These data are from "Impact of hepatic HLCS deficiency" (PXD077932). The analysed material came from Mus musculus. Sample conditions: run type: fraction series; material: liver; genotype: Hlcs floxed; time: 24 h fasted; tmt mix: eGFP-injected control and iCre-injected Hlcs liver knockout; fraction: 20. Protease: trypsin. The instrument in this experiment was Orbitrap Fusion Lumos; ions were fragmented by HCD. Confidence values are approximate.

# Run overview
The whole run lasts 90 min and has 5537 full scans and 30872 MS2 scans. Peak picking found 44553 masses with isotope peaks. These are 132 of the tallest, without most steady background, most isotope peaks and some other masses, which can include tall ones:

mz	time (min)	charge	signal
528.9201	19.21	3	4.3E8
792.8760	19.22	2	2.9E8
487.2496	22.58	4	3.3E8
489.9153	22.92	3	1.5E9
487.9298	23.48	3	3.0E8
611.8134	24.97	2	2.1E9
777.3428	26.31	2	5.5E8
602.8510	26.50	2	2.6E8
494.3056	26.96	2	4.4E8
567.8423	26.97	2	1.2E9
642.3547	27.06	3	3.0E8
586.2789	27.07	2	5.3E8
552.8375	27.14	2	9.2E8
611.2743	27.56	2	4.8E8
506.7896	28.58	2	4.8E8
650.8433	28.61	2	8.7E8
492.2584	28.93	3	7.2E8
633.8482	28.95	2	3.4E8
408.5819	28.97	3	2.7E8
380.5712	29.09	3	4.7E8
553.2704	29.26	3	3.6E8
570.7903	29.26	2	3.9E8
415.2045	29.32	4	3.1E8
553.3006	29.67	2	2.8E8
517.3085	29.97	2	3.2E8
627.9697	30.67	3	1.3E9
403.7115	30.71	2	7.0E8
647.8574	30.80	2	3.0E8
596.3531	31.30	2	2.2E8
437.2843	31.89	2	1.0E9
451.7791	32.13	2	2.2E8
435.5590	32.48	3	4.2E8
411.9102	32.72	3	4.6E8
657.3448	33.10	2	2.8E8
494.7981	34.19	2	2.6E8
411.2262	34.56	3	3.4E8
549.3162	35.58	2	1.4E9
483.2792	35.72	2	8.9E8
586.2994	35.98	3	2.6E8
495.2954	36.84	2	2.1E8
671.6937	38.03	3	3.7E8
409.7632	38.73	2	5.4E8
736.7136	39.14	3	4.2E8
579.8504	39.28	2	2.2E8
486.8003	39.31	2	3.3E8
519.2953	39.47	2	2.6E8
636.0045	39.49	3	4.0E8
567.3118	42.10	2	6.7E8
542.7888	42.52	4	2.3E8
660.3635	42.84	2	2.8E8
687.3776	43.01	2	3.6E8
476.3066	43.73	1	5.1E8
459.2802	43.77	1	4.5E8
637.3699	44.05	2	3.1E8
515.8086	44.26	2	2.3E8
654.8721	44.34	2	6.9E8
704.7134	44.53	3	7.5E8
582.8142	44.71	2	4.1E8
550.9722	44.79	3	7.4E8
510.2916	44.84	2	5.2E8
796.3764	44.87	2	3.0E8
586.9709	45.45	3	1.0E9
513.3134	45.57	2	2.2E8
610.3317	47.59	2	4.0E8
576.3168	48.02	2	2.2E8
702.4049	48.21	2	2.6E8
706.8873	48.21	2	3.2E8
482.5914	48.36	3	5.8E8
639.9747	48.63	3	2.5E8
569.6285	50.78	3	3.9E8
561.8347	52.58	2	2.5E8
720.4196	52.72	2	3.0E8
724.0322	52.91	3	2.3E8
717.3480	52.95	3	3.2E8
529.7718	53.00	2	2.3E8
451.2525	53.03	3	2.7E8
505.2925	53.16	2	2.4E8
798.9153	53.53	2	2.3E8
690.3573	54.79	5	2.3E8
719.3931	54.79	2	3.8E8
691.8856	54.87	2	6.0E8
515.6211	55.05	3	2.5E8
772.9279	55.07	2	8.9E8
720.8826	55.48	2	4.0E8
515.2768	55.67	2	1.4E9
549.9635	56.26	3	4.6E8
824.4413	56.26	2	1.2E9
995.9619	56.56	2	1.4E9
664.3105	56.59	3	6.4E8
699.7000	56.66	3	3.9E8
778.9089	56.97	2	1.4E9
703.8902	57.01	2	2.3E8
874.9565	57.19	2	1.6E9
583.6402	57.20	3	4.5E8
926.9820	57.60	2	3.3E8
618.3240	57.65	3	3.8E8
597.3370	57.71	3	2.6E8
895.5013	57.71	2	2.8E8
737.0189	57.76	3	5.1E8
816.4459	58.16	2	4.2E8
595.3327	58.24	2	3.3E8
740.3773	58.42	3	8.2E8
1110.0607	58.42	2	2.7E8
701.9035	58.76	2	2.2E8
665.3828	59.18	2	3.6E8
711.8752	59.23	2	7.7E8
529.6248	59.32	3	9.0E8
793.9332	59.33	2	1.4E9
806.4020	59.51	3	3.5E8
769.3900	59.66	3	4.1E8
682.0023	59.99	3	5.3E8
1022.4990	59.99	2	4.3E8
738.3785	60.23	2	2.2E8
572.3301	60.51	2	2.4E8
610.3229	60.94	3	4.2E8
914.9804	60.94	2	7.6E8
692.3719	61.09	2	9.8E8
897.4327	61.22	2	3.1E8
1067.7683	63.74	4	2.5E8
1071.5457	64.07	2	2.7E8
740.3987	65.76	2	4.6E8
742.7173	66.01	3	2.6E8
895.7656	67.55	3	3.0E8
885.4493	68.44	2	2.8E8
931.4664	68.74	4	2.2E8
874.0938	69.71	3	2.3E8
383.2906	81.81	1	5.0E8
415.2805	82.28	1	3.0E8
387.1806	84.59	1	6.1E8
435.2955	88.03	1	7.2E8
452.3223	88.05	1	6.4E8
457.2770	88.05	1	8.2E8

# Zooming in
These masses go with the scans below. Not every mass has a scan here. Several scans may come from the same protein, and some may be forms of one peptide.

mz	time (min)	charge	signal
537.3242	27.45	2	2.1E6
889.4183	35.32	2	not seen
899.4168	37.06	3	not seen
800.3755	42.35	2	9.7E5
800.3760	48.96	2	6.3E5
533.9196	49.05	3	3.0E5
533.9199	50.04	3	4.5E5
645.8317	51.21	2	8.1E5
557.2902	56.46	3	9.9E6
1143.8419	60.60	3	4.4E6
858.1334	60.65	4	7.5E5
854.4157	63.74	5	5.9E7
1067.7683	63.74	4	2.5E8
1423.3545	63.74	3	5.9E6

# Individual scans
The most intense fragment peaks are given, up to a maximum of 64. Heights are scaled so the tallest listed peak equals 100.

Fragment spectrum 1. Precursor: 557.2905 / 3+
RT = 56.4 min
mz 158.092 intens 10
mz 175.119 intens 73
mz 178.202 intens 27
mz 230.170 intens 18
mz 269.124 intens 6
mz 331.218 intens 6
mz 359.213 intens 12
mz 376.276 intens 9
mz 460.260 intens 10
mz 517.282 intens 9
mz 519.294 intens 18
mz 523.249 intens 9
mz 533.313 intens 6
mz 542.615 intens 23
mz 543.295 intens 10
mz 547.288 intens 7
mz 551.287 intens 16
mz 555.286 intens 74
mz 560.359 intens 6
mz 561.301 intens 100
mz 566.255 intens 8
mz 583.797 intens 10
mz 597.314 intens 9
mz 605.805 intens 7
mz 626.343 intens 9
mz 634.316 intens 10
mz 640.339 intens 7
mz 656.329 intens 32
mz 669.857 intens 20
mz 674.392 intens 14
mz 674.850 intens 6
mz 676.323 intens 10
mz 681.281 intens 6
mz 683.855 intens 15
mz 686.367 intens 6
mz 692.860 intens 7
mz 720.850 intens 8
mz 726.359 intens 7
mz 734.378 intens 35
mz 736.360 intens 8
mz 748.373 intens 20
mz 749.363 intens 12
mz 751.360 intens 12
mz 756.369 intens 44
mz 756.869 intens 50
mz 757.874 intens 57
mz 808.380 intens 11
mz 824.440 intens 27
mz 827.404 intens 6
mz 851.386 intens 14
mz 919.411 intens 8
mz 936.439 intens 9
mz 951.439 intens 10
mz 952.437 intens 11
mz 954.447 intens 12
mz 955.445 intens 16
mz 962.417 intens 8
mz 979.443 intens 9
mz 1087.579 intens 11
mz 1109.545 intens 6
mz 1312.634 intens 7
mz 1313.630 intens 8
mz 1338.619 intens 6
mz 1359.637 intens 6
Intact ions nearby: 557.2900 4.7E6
Fragment matches: nothing assigned
Interpretation: unknown

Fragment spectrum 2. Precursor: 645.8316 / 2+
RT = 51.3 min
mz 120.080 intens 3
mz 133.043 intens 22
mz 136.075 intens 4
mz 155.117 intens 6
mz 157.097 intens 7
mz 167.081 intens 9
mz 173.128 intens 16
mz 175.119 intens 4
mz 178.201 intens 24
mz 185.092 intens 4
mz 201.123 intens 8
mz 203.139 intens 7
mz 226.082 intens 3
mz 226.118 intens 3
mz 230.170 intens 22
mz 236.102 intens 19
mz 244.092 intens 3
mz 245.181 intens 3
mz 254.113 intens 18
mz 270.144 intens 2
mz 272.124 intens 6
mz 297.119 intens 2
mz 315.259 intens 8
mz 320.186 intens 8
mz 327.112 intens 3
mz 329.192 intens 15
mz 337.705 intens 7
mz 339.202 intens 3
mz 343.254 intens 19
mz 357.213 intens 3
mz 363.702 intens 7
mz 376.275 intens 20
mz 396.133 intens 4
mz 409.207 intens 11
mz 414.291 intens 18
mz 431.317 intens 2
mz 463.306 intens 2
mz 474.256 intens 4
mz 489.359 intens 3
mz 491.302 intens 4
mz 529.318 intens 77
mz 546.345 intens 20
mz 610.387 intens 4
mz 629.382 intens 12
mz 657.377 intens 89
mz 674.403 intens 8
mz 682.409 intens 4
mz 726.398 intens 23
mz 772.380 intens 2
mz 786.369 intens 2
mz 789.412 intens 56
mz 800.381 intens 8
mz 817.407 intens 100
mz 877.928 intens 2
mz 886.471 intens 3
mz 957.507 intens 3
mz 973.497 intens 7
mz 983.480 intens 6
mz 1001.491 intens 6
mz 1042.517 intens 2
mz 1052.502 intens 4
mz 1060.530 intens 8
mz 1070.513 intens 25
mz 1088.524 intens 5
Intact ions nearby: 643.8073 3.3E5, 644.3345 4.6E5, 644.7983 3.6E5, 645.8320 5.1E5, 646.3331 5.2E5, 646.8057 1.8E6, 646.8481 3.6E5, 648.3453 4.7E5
Fragment matches: 203.139 = y2 +LA, 474.256 = y5 +PSS, 343.254 = b1 +(tmt)-I, 414.291 = b2 +A, 529.318 = b3 +D, 657.377 = b4 +Q, 817.407 = b5 +C(cam), 1001.491 = b7 +PS, 1088.524 = b8 +S, 800.381 = b5-NH3, 983.480 = b7-H2O, 1070.513 = b8-H2O, 315.259 = a1, 629.382 = a4, 789.412 = a5, 973.497 = a7, 1060.530 = a8, 157.097 = int(PS-CO), 167.081 = int(PS-H2O), 173.128 = int(SL-CO), 185.092 = int(PS), 201.123 = int(SL), 244.092 = int(DQ), 254.113 = int(PSS-H2O), 272.124 = int(PSS), 133.043 = immonium C(cam), 230.170 = whole tag
Interpretation: (tmt)-IADQC(cam)PSSLA, 0.99

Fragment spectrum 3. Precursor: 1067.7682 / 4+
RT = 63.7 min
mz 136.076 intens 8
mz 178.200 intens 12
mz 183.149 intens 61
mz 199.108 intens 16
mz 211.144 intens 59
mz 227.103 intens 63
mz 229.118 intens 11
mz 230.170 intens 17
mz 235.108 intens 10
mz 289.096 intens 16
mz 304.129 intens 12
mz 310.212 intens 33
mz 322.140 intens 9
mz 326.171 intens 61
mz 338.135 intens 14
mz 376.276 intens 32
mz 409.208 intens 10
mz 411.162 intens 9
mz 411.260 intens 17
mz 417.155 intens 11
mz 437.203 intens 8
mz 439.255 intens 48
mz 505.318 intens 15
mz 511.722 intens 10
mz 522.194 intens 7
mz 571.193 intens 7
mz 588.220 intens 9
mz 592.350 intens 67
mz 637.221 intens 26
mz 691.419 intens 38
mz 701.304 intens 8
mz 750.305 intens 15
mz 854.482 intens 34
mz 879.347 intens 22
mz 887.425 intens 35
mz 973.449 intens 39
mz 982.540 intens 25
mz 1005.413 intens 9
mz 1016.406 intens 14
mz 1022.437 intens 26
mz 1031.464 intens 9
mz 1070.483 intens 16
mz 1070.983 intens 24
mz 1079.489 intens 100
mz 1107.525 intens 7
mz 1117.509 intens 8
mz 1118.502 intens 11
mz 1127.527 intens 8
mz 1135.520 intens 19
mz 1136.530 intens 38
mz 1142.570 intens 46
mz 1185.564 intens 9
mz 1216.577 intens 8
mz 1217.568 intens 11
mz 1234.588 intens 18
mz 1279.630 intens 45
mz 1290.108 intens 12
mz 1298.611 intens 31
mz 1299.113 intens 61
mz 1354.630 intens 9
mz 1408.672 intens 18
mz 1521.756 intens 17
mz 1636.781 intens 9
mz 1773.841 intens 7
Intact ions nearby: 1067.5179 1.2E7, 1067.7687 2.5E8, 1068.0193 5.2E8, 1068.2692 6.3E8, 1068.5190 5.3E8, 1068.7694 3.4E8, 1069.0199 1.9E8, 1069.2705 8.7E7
Fragment matches: 376.276 = y1 +K(tmt), 505.318 = y2 +E, 592.350 = y3 +S, 691.419 = y4 +V, 854.482 = y5 +Y, 982.540 = y6 +Q, 1142.570 = y7 +C(cam), 1279.630 = y8 +H, 1408.672 = y9 +E, 1521.756 = y10 +L, 1636.781 = y11 +D, 1773.841 = y12 +H, 887.425 = y12^2, 973.449 = y14^2 +GD, 1079.489 = y16^2 +PD, 1185.564 = y18^2 +VL, 1298.611 = y20^2 +PE, 235.108 = b2 +YA, 322.140 = b3 +S, 1022.437 = b9, 1135.520 = b10 +L, 1234.588 = b11 +V, 1070.483 = y16-H2O^2, 1070.983 = y16-NH3^2, 1127.527 = y17-NH3^2, 1290.108 = y20-NH3^2, 1354.630 = y21-NH3^2, 304.129 = b3-H2O, 1005.413 = b9-NH3, 1117.509 = b10-H2O, 1118.502 = b10-NH3, 1216.577 = b11-H2O, 1217.568 = b11-NH3, 1107.525 = a10, 183.149 = int(PI-CO), 199.108 = int(EP-CO), 211.144 = int(PI), 227.103 = int(EP), 229.118 = int(VE), 289.096 = int(C(cam)Q), 310.212 = int(LVP), 326.171 = int(VEP), 417.155 = int(C(cam)QQ), 439.255 = int(PIVE), 522.194 = int(PDGDH), 637.221 = int(PDGDHD), 136.076 = immonium Y, 230.170 = whole tag, 1299.113 = y20^2 isotope
Interpretation: YASIC(cam)QQNGLVPIVEPEVLPDGDHDLEHC(cam)QYVSEK(tmt), 0.99

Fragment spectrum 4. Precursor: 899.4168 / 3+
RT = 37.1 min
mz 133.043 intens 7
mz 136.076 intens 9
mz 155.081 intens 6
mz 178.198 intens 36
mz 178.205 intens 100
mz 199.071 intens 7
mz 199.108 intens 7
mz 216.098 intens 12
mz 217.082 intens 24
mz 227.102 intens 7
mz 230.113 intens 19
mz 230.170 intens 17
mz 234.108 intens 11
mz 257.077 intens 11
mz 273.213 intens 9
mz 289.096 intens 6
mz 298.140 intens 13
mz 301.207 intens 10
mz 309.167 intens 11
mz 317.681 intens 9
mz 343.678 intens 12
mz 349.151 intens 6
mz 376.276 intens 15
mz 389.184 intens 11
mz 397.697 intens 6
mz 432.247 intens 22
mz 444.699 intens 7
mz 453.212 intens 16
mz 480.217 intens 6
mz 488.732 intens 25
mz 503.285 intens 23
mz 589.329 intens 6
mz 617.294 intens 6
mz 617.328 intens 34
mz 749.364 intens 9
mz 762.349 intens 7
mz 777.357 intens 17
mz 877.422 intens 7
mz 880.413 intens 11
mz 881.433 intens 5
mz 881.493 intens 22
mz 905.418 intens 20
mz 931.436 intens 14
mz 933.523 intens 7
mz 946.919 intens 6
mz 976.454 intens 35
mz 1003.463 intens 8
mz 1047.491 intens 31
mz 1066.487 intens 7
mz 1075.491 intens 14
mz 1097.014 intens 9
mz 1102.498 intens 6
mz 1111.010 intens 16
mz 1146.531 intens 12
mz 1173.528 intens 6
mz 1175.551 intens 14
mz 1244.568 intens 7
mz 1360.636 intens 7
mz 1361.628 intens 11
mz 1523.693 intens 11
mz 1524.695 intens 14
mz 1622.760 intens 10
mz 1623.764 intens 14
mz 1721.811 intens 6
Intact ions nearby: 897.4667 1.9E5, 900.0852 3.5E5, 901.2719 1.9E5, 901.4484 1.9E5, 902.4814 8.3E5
Fragment matches: 234.108 = y2 +QS, 301.207 = b1 +(tmt)-A, 432.247 = b2 +M, 503.285 = b3 +A, 617.328 = b4 +N, 777.357 = b5 +C(cam), 905.418 = b6 +Q, 976.454 = b7 +A, 1047.491 = b8 +A, 1175.551 = b9 +Q, 1360.636 = b11 +GQ, 1523.693 = b12 +Y, 1622.760 = b13 +V, 880.413 = b14^2 +H, 216.098 = y2-H2O, 217.082 = y2-NH3, 1066.487 = b19-NH3^2, 273.213 = a1, 589.329 = a4, 749.364 = a5, 877.422 = a6, 349.151 = int(GQY), 133.043 = immonium C(cam), 136.076 = immonium Y, 230.170 = whole tag, 1524.695 = b12 isotope, 1623.764 = b13 isotope
Interpretation: (tmt)-AMANC(cam)QAAQGQYVHTGSSGAAATQS, 0.99

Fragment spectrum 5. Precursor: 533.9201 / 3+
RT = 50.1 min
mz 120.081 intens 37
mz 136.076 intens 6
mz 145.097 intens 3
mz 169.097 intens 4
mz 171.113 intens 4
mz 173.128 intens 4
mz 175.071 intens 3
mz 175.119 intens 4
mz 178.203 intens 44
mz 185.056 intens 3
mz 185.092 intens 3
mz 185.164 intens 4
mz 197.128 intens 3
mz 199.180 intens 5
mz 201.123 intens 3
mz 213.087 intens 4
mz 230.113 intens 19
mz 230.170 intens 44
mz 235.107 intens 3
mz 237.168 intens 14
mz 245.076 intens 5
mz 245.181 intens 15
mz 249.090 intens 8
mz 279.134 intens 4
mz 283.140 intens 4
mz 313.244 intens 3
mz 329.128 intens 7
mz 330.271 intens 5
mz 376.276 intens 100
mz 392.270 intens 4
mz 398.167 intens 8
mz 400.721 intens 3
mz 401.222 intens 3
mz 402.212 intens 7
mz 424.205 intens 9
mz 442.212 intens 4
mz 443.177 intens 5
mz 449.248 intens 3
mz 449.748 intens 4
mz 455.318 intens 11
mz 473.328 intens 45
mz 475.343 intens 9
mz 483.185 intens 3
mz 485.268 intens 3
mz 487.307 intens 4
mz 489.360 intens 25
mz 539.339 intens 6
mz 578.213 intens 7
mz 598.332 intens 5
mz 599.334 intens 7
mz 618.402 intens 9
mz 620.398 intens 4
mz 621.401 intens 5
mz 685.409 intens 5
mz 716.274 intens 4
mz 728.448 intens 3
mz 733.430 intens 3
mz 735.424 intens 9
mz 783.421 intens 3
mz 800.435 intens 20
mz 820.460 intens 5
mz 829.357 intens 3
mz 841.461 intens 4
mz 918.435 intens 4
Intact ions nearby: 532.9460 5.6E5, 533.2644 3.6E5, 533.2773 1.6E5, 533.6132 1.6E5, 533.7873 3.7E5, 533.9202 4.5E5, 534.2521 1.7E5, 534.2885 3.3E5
Fragment matches: 376.276 = y1 +K(tmt), 489.360 = y2 +L, 245.181 = y2^2, 618.402 = y3 +E, 733.430 = y4 +D, 820.460 = y5 +S, 249.090 = b2 +M(ox)T, 578.213 = b5 +AEE, 185.092 = b2-CH4SO, 230.170 = whole tag
Interpretation: M(ox)TAEEMASDELK(tmt), 0.98

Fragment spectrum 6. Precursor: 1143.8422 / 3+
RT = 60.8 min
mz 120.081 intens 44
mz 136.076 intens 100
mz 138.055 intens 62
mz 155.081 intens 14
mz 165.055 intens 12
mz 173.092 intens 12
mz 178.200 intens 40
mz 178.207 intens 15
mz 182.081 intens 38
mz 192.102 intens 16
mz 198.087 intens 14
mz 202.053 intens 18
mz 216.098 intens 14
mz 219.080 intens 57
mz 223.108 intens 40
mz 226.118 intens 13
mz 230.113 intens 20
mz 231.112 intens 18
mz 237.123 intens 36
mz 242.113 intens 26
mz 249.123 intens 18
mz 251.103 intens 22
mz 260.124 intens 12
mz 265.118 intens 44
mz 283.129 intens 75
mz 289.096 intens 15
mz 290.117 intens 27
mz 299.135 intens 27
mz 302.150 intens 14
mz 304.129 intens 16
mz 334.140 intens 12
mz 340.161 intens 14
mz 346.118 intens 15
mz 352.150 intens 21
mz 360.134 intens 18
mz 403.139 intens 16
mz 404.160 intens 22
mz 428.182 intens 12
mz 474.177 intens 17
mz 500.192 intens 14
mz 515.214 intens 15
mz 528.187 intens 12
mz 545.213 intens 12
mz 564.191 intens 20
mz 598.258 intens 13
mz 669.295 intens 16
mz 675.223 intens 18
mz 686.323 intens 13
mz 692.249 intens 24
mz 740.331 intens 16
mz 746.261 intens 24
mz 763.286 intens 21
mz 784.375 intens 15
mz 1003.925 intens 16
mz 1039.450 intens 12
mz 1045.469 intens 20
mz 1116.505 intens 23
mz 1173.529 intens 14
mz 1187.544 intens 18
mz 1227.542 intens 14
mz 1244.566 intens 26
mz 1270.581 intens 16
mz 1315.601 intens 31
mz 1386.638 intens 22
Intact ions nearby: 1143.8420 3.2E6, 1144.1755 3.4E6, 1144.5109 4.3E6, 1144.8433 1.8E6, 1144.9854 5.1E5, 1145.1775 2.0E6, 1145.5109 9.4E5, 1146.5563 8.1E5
Fragment matches: 182.081 = y1 +Y, 283.129 = y2 +T, 219.080 = b2 +AM(ox), 290.117 = b3 +A, 404.160 = b4 +N, 564.191 = b5 +C(cam), 692.249 = b6 +Q, 763.286 = b7 +A, 1003.925 = b20^2, 1039.450 = b21^2 +A, 265.118 = y2-H2O, 428.182 = y3-H2O, 515.214 = y4-H2O, 155.081 = b2-CH4SO, 226.118 = b3-CH4SO, 340.161 = b4-CH4SO, 500.192 = b5-CH4SO, 675.223 = b6-NH3, 746.261 = b7-NH3, 198.087 = int(SGA-H2O), 216.098 = int(SGA), 242.113 = int(TAS-H2O), 260.124 = int(TAS), 334.140 = int(SYT-H2O), 346.118 = int(ANC(cam)), 352.150 = int(SYT), 360.134 = int(C(cam)QA), 403.139 = int(NC(cam)Q), 474.177 = int(ANC(cam)Q), 120.081 = immonium F, 136.076 = immonium Y
Interpretation: AM(ox)ANC(cam)QAAQGQYVHTGSSGAAATQSLFTASYTY, 0.90

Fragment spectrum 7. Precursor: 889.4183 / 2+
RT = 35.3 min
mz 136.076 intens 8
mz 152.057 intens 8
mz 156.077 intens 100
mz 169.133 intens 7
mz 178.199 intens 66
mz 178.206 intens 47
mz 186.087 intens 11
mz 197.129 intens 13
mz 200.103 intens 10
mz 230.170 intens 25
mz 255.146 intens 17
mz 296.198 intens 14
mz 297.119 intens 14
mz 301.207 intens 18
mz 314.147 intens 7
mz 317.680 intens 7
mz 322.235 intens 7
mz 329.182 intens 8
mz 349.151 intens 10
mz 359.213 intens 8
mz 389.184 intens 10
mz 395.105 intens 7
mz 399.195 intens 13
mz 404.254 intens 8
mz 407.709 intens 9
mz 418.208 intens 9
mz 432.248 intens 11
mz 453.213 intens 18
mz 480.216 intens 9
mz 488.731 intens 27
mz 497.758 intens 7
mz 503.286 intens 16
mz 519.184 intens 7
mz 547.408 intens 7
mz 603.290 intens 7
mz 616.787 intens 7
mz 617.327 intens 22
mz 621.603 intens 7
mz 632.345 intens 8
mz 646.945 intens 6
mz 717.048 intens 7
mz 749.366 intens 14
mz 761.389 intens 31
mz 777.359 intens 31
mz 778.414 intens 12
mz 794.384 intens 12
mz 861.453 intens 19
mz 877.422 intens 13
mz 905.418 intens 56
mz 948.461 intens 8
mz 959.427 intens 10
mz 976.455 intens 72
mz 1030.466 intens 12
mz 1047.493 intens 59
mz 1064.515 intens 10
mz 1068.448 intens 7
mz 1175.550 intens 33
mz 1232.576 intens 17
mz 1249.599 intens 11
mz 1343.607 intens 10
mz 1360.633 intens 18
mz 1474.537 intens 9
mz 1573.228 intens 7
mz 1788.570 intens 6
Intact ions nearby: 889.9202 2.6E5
Compared with scan 4, the neutral mass is about 918.41 Da lighter. Shared peaks include scan 4's b3, b4, b5, b6, b7, b8, b9 and b11.
Fragment matches: 156.077 = y1 +H, 255.146 = y2 +V, 418.208 = y3 +Y, 603.290 = y5 +GQ, 301.207 = b1 +(tmt)-A, 432.248 = b2 +M, 503.286 = b3 +A, 617.327 = b4 +N, 777.359 = b5 +C(cam), 905.418 = b6 +Q, 976.455 = b7 +A, 1047.493 = b8 +A, 1175.550 = b9 +Q, 1232.576 = b10 +G, 1360.633 = b11 +Q, 959.427 = b7-NH3, 1030.466 = b8-NH3, 1343.607 = b11-NH3, 404.254 = a2, 749.366 = a5, 877.422 = a6, 948.461 = a7, 186.087 = int(AN), 200.103 = int(QA), 314.147 = int(QGQ), 349.151 = int(GQY), 136.076 = immonium Y, 230.170 = whole tag
Interpretation: (tmt)-AMANC(cam)QAAQGQYVH, 0.99

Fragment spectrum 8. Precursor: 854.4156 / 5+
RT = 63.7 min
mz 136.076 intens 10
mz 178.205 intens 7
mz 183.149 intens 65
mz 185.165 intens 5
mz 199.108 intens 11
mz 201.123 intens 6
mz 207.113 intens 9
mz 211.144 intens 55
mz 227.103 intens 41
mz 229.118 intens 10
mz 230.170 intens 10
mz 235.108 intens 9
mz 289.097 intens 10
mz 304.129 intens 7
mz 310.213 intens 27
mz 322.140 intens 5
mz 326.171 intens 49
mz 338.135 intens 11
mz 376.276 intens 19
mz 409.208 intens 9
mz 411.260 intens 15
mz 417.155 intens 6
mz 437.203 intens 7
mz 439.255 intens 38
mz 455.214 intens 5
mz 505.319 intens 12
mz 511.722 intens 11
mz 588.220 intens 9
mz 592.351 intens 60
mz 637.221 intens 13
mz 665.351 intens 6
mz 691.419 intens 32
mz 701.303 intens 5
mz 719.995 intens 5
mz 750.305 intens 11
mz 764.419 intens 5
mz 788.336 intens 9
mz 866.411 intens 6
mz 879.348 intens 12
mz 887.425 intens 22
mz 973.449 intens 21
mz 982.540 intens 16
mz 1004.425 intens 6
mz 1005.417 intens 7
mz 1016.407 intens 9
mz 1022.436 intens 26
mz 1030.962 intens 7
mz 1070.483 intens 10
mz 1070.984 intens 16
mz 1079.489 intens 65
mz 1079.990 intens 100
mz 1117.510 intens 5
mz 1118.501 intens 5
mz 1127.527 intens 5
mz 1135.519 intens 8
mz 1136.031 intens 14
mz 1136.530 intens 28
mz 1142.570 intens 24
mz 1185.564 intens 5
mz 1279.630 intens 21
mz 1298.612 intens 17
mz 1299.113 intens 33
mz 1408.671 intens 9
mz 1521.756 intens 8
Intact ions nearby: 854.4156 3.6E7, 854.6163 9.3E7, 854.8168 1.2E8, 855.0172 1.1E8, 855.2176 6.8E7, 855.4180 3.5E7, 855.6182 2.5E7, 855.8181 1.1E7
The same neutral mass as scan 3, in a different charge state and at about the same time. Recurring here: that scan's y8, y9, y10, y12^2, y14^2, y16^2, y18^2 and y20^2.
Fragment matches: 376.276 = y1 +K(tmt), 505.319 = y2 +E, 592.351 = y3 +S, 691.419 = y4 +V, 982.540 = y6 +QY, 1142.570 = y7 +C(cam), 1279.630 = y8 +H, 1408.671 = y9 +E, 1521.756 = y10 +L, 887.425 = y12^2 +HD, 973.449 = y14^2 +GD, 1030.962 = y15^2 +D, 1079.489 = y16^2 +P, 719.995 = y16^3, 1136.031 = y17^2 +L, 1185.564 = y18^2 +V, 1298.612 = y20^2 +PE, 235.108 = b2 +YA, 322.140 = b3 +S, 1022.436 = b9, 1135.519 = b10 +L, 1070.483 = y16-H2O^2, 1070.984 = y16-NH3^2, 1127.527 = y17-NH3^2, 304.129 = b3-H2O, 1004.425 = b9-H2O, 1005.417 = b9-NH3, 1117.510 = b10-H2O, 1118.501 = b10-NH3, 207.113 = a2, 183.149 = int(PI-CO), 199.108 = int(EP-CO), 201.123 = int(SI), 211.144 = int(PI), 227.103 = int(EP), 229.118 = int(VE), 289.097 = int(C(cam)Q), 310.213 = int(LVP), 326.171 = int(VEP), 417.155 = int(C(cam)QQ), 439.255 = int(PIVE), 455.214 = int(VEPE), 637.221 = int(PDGDHD), 665.351 = int(PIVEPE), 136.076 = immonium Y, 230.170 = whole tag, 1079.990 = y16^2 isotope, 1136.530 = y17^2 isotope, 1299.113 = y20^2 isotope
Interpretation: YASIC(cam)QQNGLVPIVEPEVLPDGDHDLEHC(cam)QYVSEK(tmt), 0.99

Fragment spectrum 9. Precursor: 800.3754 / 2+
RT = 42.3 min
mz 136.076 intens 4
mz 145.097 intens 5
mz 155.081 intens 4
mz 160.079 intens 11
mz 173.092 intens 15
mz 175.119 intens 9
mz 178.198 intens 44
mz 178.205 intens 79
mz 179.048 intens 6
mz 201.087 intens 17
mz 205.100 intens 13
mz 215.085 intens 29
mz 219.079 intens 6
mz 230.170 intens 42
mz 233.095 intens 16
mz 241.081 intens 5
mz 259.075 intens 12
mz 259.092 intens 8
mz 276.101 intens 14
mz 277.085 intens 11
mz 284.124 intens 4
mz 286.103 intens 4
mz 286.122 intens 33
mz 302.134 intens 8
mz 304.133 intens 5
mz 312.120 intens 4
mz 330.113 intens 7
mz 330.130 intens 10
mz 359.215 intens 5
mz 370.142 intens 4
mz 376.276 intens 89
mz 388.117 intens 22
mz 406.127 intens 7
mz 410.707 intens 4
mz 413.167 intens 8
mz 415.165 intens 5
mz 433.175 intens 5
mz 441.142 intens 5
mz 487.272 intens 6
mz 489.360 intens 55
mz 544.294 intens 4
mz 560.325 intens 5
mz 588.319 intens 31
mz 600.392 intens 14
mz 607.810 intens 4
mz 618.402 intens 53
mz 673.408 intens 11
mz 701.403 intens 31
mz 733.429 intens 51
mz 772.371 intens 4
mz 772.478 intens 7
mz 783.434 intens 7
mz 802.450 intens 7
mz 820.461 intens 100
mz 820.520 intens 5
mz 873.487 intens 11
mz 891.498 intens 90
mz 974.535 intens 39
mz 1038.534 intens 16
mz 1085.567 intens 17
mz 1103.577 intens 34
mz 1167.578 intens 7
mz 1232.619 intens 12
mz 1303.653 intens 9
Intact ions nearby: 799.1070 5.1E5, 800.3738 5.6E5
The same neutral mass as scan 5, at another charge, but 8 min earlier. A modification may sit on another residue here, which would move the fragments between the two sites. The peaks in common include that scan's y1, y2, y3, y4 and y5.
Fragment matches: 376.276 = y1 +K(tmt), 489.360 = y2 +L, 618.402 = y3 +E, 733.429 = y4 +D, 820.461 = y5 +S, 891.498 = y6 +A, 1038.534 = y7 +M(ox), 1167.578 = y8 +E, 233.095 = b2 +MT, 304.133 = b3 +A, 433.175 = b4 +E, 600.392 = y3-H2O, 802.450 = y5-H2O, 873.487 = y6-H2O, 974.535 = y7-CH4SO, 1103.577 = y8-CH4SO, 1232.619 = y9-CH4SO, 1303.653 = y10-CH4SO, 215.085 = b2-H2O, 286.122 = b3-H2O, 415.165 = b4-H2O, 205.100 = a2, 145.097 = int(TA-CO), 155.081 = int(TA-H2O), 173.092 = int(TA), 201.087 = int(AE), 219.079 = int(M(ox)A), 241.081 = int(EE-H2O), 259.075 = int(EM(ox)-H2O), 259.092 = int(EE), 277.085 = int(EM(ox)), 284.124 = int(TAE-H2O), 302.134 = int(TAE), 312.120 = int(AEE-H2O), 330.130 = int(AEE), 388.117 = int(EEM(ox)-H2O), 406.127 = int(EEM(ox)), 230.170 = whole tag
Interpretation: MTAEEM(ox)ASDELK(tmt), 0.99

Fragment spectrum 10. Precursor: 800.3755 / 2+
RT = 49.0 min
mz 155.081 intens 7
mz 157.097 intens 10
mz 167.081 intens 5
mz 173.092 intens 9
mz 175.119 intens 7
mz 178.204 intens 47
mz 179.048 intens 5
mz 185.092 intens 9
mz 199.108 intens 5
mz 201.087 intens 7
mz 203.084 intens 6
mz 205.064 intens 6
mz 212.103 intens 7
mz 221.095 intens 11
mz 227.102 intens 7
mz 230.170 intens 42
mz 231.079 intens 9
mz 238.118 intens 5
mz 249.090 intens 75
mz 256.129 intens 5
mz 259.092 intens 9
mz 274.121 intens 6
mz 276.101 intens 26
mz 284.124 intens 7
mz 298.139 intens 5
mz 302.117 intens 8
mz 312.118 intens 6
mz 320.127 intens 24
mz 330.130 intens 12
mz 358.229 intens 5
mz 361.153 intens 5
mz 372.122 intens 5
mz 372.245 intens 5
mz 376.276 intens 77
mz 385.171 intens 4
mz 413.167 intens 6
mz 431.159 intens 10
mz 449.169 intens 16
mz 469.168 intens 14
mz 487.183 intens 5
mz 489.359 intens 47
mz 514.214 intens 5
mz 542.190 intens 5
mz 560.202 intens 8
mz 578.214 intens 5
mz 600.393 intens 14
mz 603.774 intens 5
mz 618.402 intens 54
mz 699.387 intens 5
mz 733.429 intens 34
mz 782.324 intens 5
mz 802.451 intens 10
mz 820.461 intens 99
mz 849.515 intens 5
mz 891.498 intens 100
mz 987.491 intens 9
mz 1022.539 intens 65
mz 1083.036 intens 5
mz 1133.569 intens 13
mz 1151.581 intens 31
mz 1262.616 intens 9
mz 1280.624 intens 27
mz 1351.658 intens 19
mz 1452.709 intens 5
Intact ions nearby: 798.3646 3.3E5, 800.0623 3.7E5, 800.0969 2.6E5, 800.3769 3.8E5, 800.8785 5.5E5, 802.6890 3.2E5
Same precursor as scan 9, but 7 min later. A modification may sit on another residue here, which would move the fragments between the two sites. Shared peaks include scan 9's y1, y2, y3, y4, y5 and y6.
Fragment matches: 376.276 = y1 +K(tmt), 489.359 = y2 +L, 618.402 = y3 +E, 733.429 = y4 +D, 820.461 = y5 +S, 891.498 = y6 +A, 1022.539 = y7 +M, 1151.581 = y8 +E, 1280.624 = y9 +E, 1351.658 = y10 +A, 1452.709 = y11 +T, 249.090 = b2 +M(ox)T, 320.127 = b3 +A, 449.169 = b4 +E, 578.214 = b5 +E, 600.393 = y3-H2O, 802.451 = y5-H2O, 1133.569 = y8-H2O, 1262.616 = y9-H2O, 185.092 = b2-CH4SO, 231.079 = b2-H2O, 256.129 = b3-CH4SO, 302.117 = b3-H2O, 385.171 = b4-CH4SO, 431.159 = b4-H2O, 514.214 = b5-CH4SO, 560.202 = b5-H2O, 221.095 = a2, 155.081 = int(TA-H2O), 173.092 = int(TA), 201.087 = int(AE), 203.084 = int(MA), 259.092 = int(EE), 312.118 = int(AEE-H2O), 330.130 = int(AEE), 230.170 = whole tag
Interpretation: M(ox)TAEEMASDELK(tmt), 0.99

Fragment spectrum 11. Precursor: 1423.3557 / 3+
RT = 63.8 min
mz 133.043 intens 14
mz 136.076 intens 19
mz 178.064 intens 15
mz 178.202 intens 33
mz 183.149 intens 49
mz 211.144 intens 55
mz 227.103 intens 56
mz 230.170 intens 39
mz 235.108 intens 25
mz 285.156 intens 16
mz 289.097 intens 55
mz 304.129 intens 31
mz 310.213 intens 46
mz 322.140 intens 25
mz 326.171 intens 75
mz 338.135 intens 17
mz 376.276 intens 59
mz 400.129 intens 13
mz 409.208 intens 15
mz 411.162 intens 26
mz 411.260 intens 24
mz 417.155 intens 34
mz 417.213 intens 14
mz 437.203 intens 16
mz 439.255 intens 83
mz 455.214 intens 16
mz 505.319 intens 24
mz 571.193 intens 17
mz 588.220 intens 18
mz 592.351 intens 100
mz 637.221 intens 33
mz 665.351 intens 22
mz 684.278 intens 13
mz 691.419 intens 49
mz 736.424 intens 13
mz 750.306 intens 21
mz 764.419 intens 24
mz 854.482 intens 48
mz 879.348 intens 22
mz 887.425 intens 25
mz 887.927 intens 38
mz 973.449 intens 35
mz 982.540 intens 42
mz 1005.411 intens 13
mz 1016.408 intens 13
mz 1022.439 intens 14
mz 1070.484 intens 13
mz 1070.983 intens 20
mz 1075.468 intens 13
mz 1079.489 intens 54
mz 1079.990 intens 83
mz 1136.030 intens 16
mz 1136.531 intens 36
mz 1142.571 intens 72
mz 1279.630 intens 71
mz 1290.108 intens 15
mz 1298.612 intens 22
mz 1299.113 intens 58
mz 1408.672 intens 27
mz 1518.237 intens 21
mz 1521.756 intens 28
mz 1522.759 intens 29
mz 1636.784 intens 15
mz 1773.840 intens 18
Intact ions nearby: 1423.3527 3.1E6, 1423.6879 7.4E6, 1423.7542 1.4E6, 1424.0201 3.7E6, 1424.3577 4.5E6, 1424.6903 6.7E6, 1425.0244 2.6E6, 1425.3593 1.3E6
Same neutral mass as scan 3, in a different charge state and at about the same time. The peaks in common include scan 3's y9, y10, y11, y12, y12^2, y14^2, y16^2 and y20^2.
Fragment matches: 376.276 = y1 +K(tmt), 505.319 = y2 +E, 592.351 = y3 +S, 691.419 = y4 +V, 854.482 = y5 +Y, 982.540 = y6 +Q, 1142.571 = y7 +C(cam), 1279.630 = y8 +H, 1408.672 = y9 +E, 1521.756 = y10 +L, 1636.784 = y11 +D, 1773.840 = y12 +H, 887.425 = y12^2, 973.449 = y14^2 +GD, 1079.489 = y16^2 +PD, 1136.030 = y17^2 +L, 1298.612 = y20^2 +PEV, 235.108 = b2 +YA, 322.140 = b3 +S, 1022.439 = b9, 1070.484 = y16-H2O^2, 1070.983 = y16-NH3^2, 1290.108 = y20-NH3^2, 304.129 = b3-H2O, 417.213 = b4-H2O, 1005.411 = b9-NH3, 183.149 = int(PI-CO), 211.144 = int(PI), 227.103 = int(EP), 285.156 = int(NGL), 289.097 = int(C(cam)Q), 310.213 = int(LVP), 326.171 = int(VEP), 417.155 = int(C(cam)QQ), 439.255 = int(PIVE), 455.214 = int(VEPE), 637.221 = int(PDGDHD), 665.351 = int(PIVEPE), 133.043 = immonium C(cam), 136.076 = immonium Y, 230.170 = whole tag, 887.927 = y12^2 isotope, 1079.990 = y16^2 isotope, 1136.531 = y17^2 isotope, 1299.113 = y20^2 isotope, 1522.759 = y10 isotope
Interpretation: YASIC(cam)QQNGLVPIVEPEVLPDGDHDLEHC(cam)QYVSEK(tmt), 0.99

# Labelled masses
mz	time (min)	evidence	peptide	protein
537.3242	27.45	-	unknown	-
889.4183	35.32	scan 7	(tmt)-AMANC(cam)QAAQGQYVH	Aldob
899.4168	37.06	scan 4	(tmt)-AMANC(cam)QAAQGQYVHTGSSGAAATQS	Aldob
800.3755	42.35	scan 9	MTAEEM(ox)ASDELK(tmt)	Tcea1
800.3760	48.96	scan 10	M(ox)TAEEMASDELK(tmt)	Tcea1
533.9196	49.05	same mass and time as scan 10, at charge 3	M(ox)TAEEMASDELK(tmt)	Tcea1
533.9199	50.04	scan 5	M(ox)TAEEMASDELK(tmt)	Tcea1
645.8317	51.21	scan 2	(tmt)-IADQC(cam)PSSLA	Aldob
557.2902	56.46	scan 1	unknown	-
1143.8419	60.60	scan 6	AM(ox)ANC(cam)QAAQGQYVHTGSSGAAATQSLFTASYTY	Aldob
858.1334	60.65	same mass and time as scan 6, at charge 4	AM(ox)ANC(cam)QAAQGQYVHTGSSGAAATQSLFTASYTY	Aldob
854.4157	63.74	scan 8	YASIC(cam)QQNGLVPIVEPEVLPDGDHDLEHC(cam)QYVSEK(tmt)	Aldob
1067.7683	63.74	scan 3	YASIC(cam)QQNGLVPIVEPEVLPDGDHDLEHC(cam)QYVSEK(tmt)	Aldob
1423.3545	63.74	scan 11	YASIC(cam)QQNGLVPIVEPEVLPDGDHDLEHC(cam)QYVSEK(tmt)	Aldob

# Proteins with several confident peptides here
- Scans 2, 3, 4, 6, 7, 8 and 11: 5 peptides of Fructose-bisphosphate aldolase B (Aldob, Q91Y97). These scans cover residues 154-163, 174-208 and 332-364 of its 364 residues.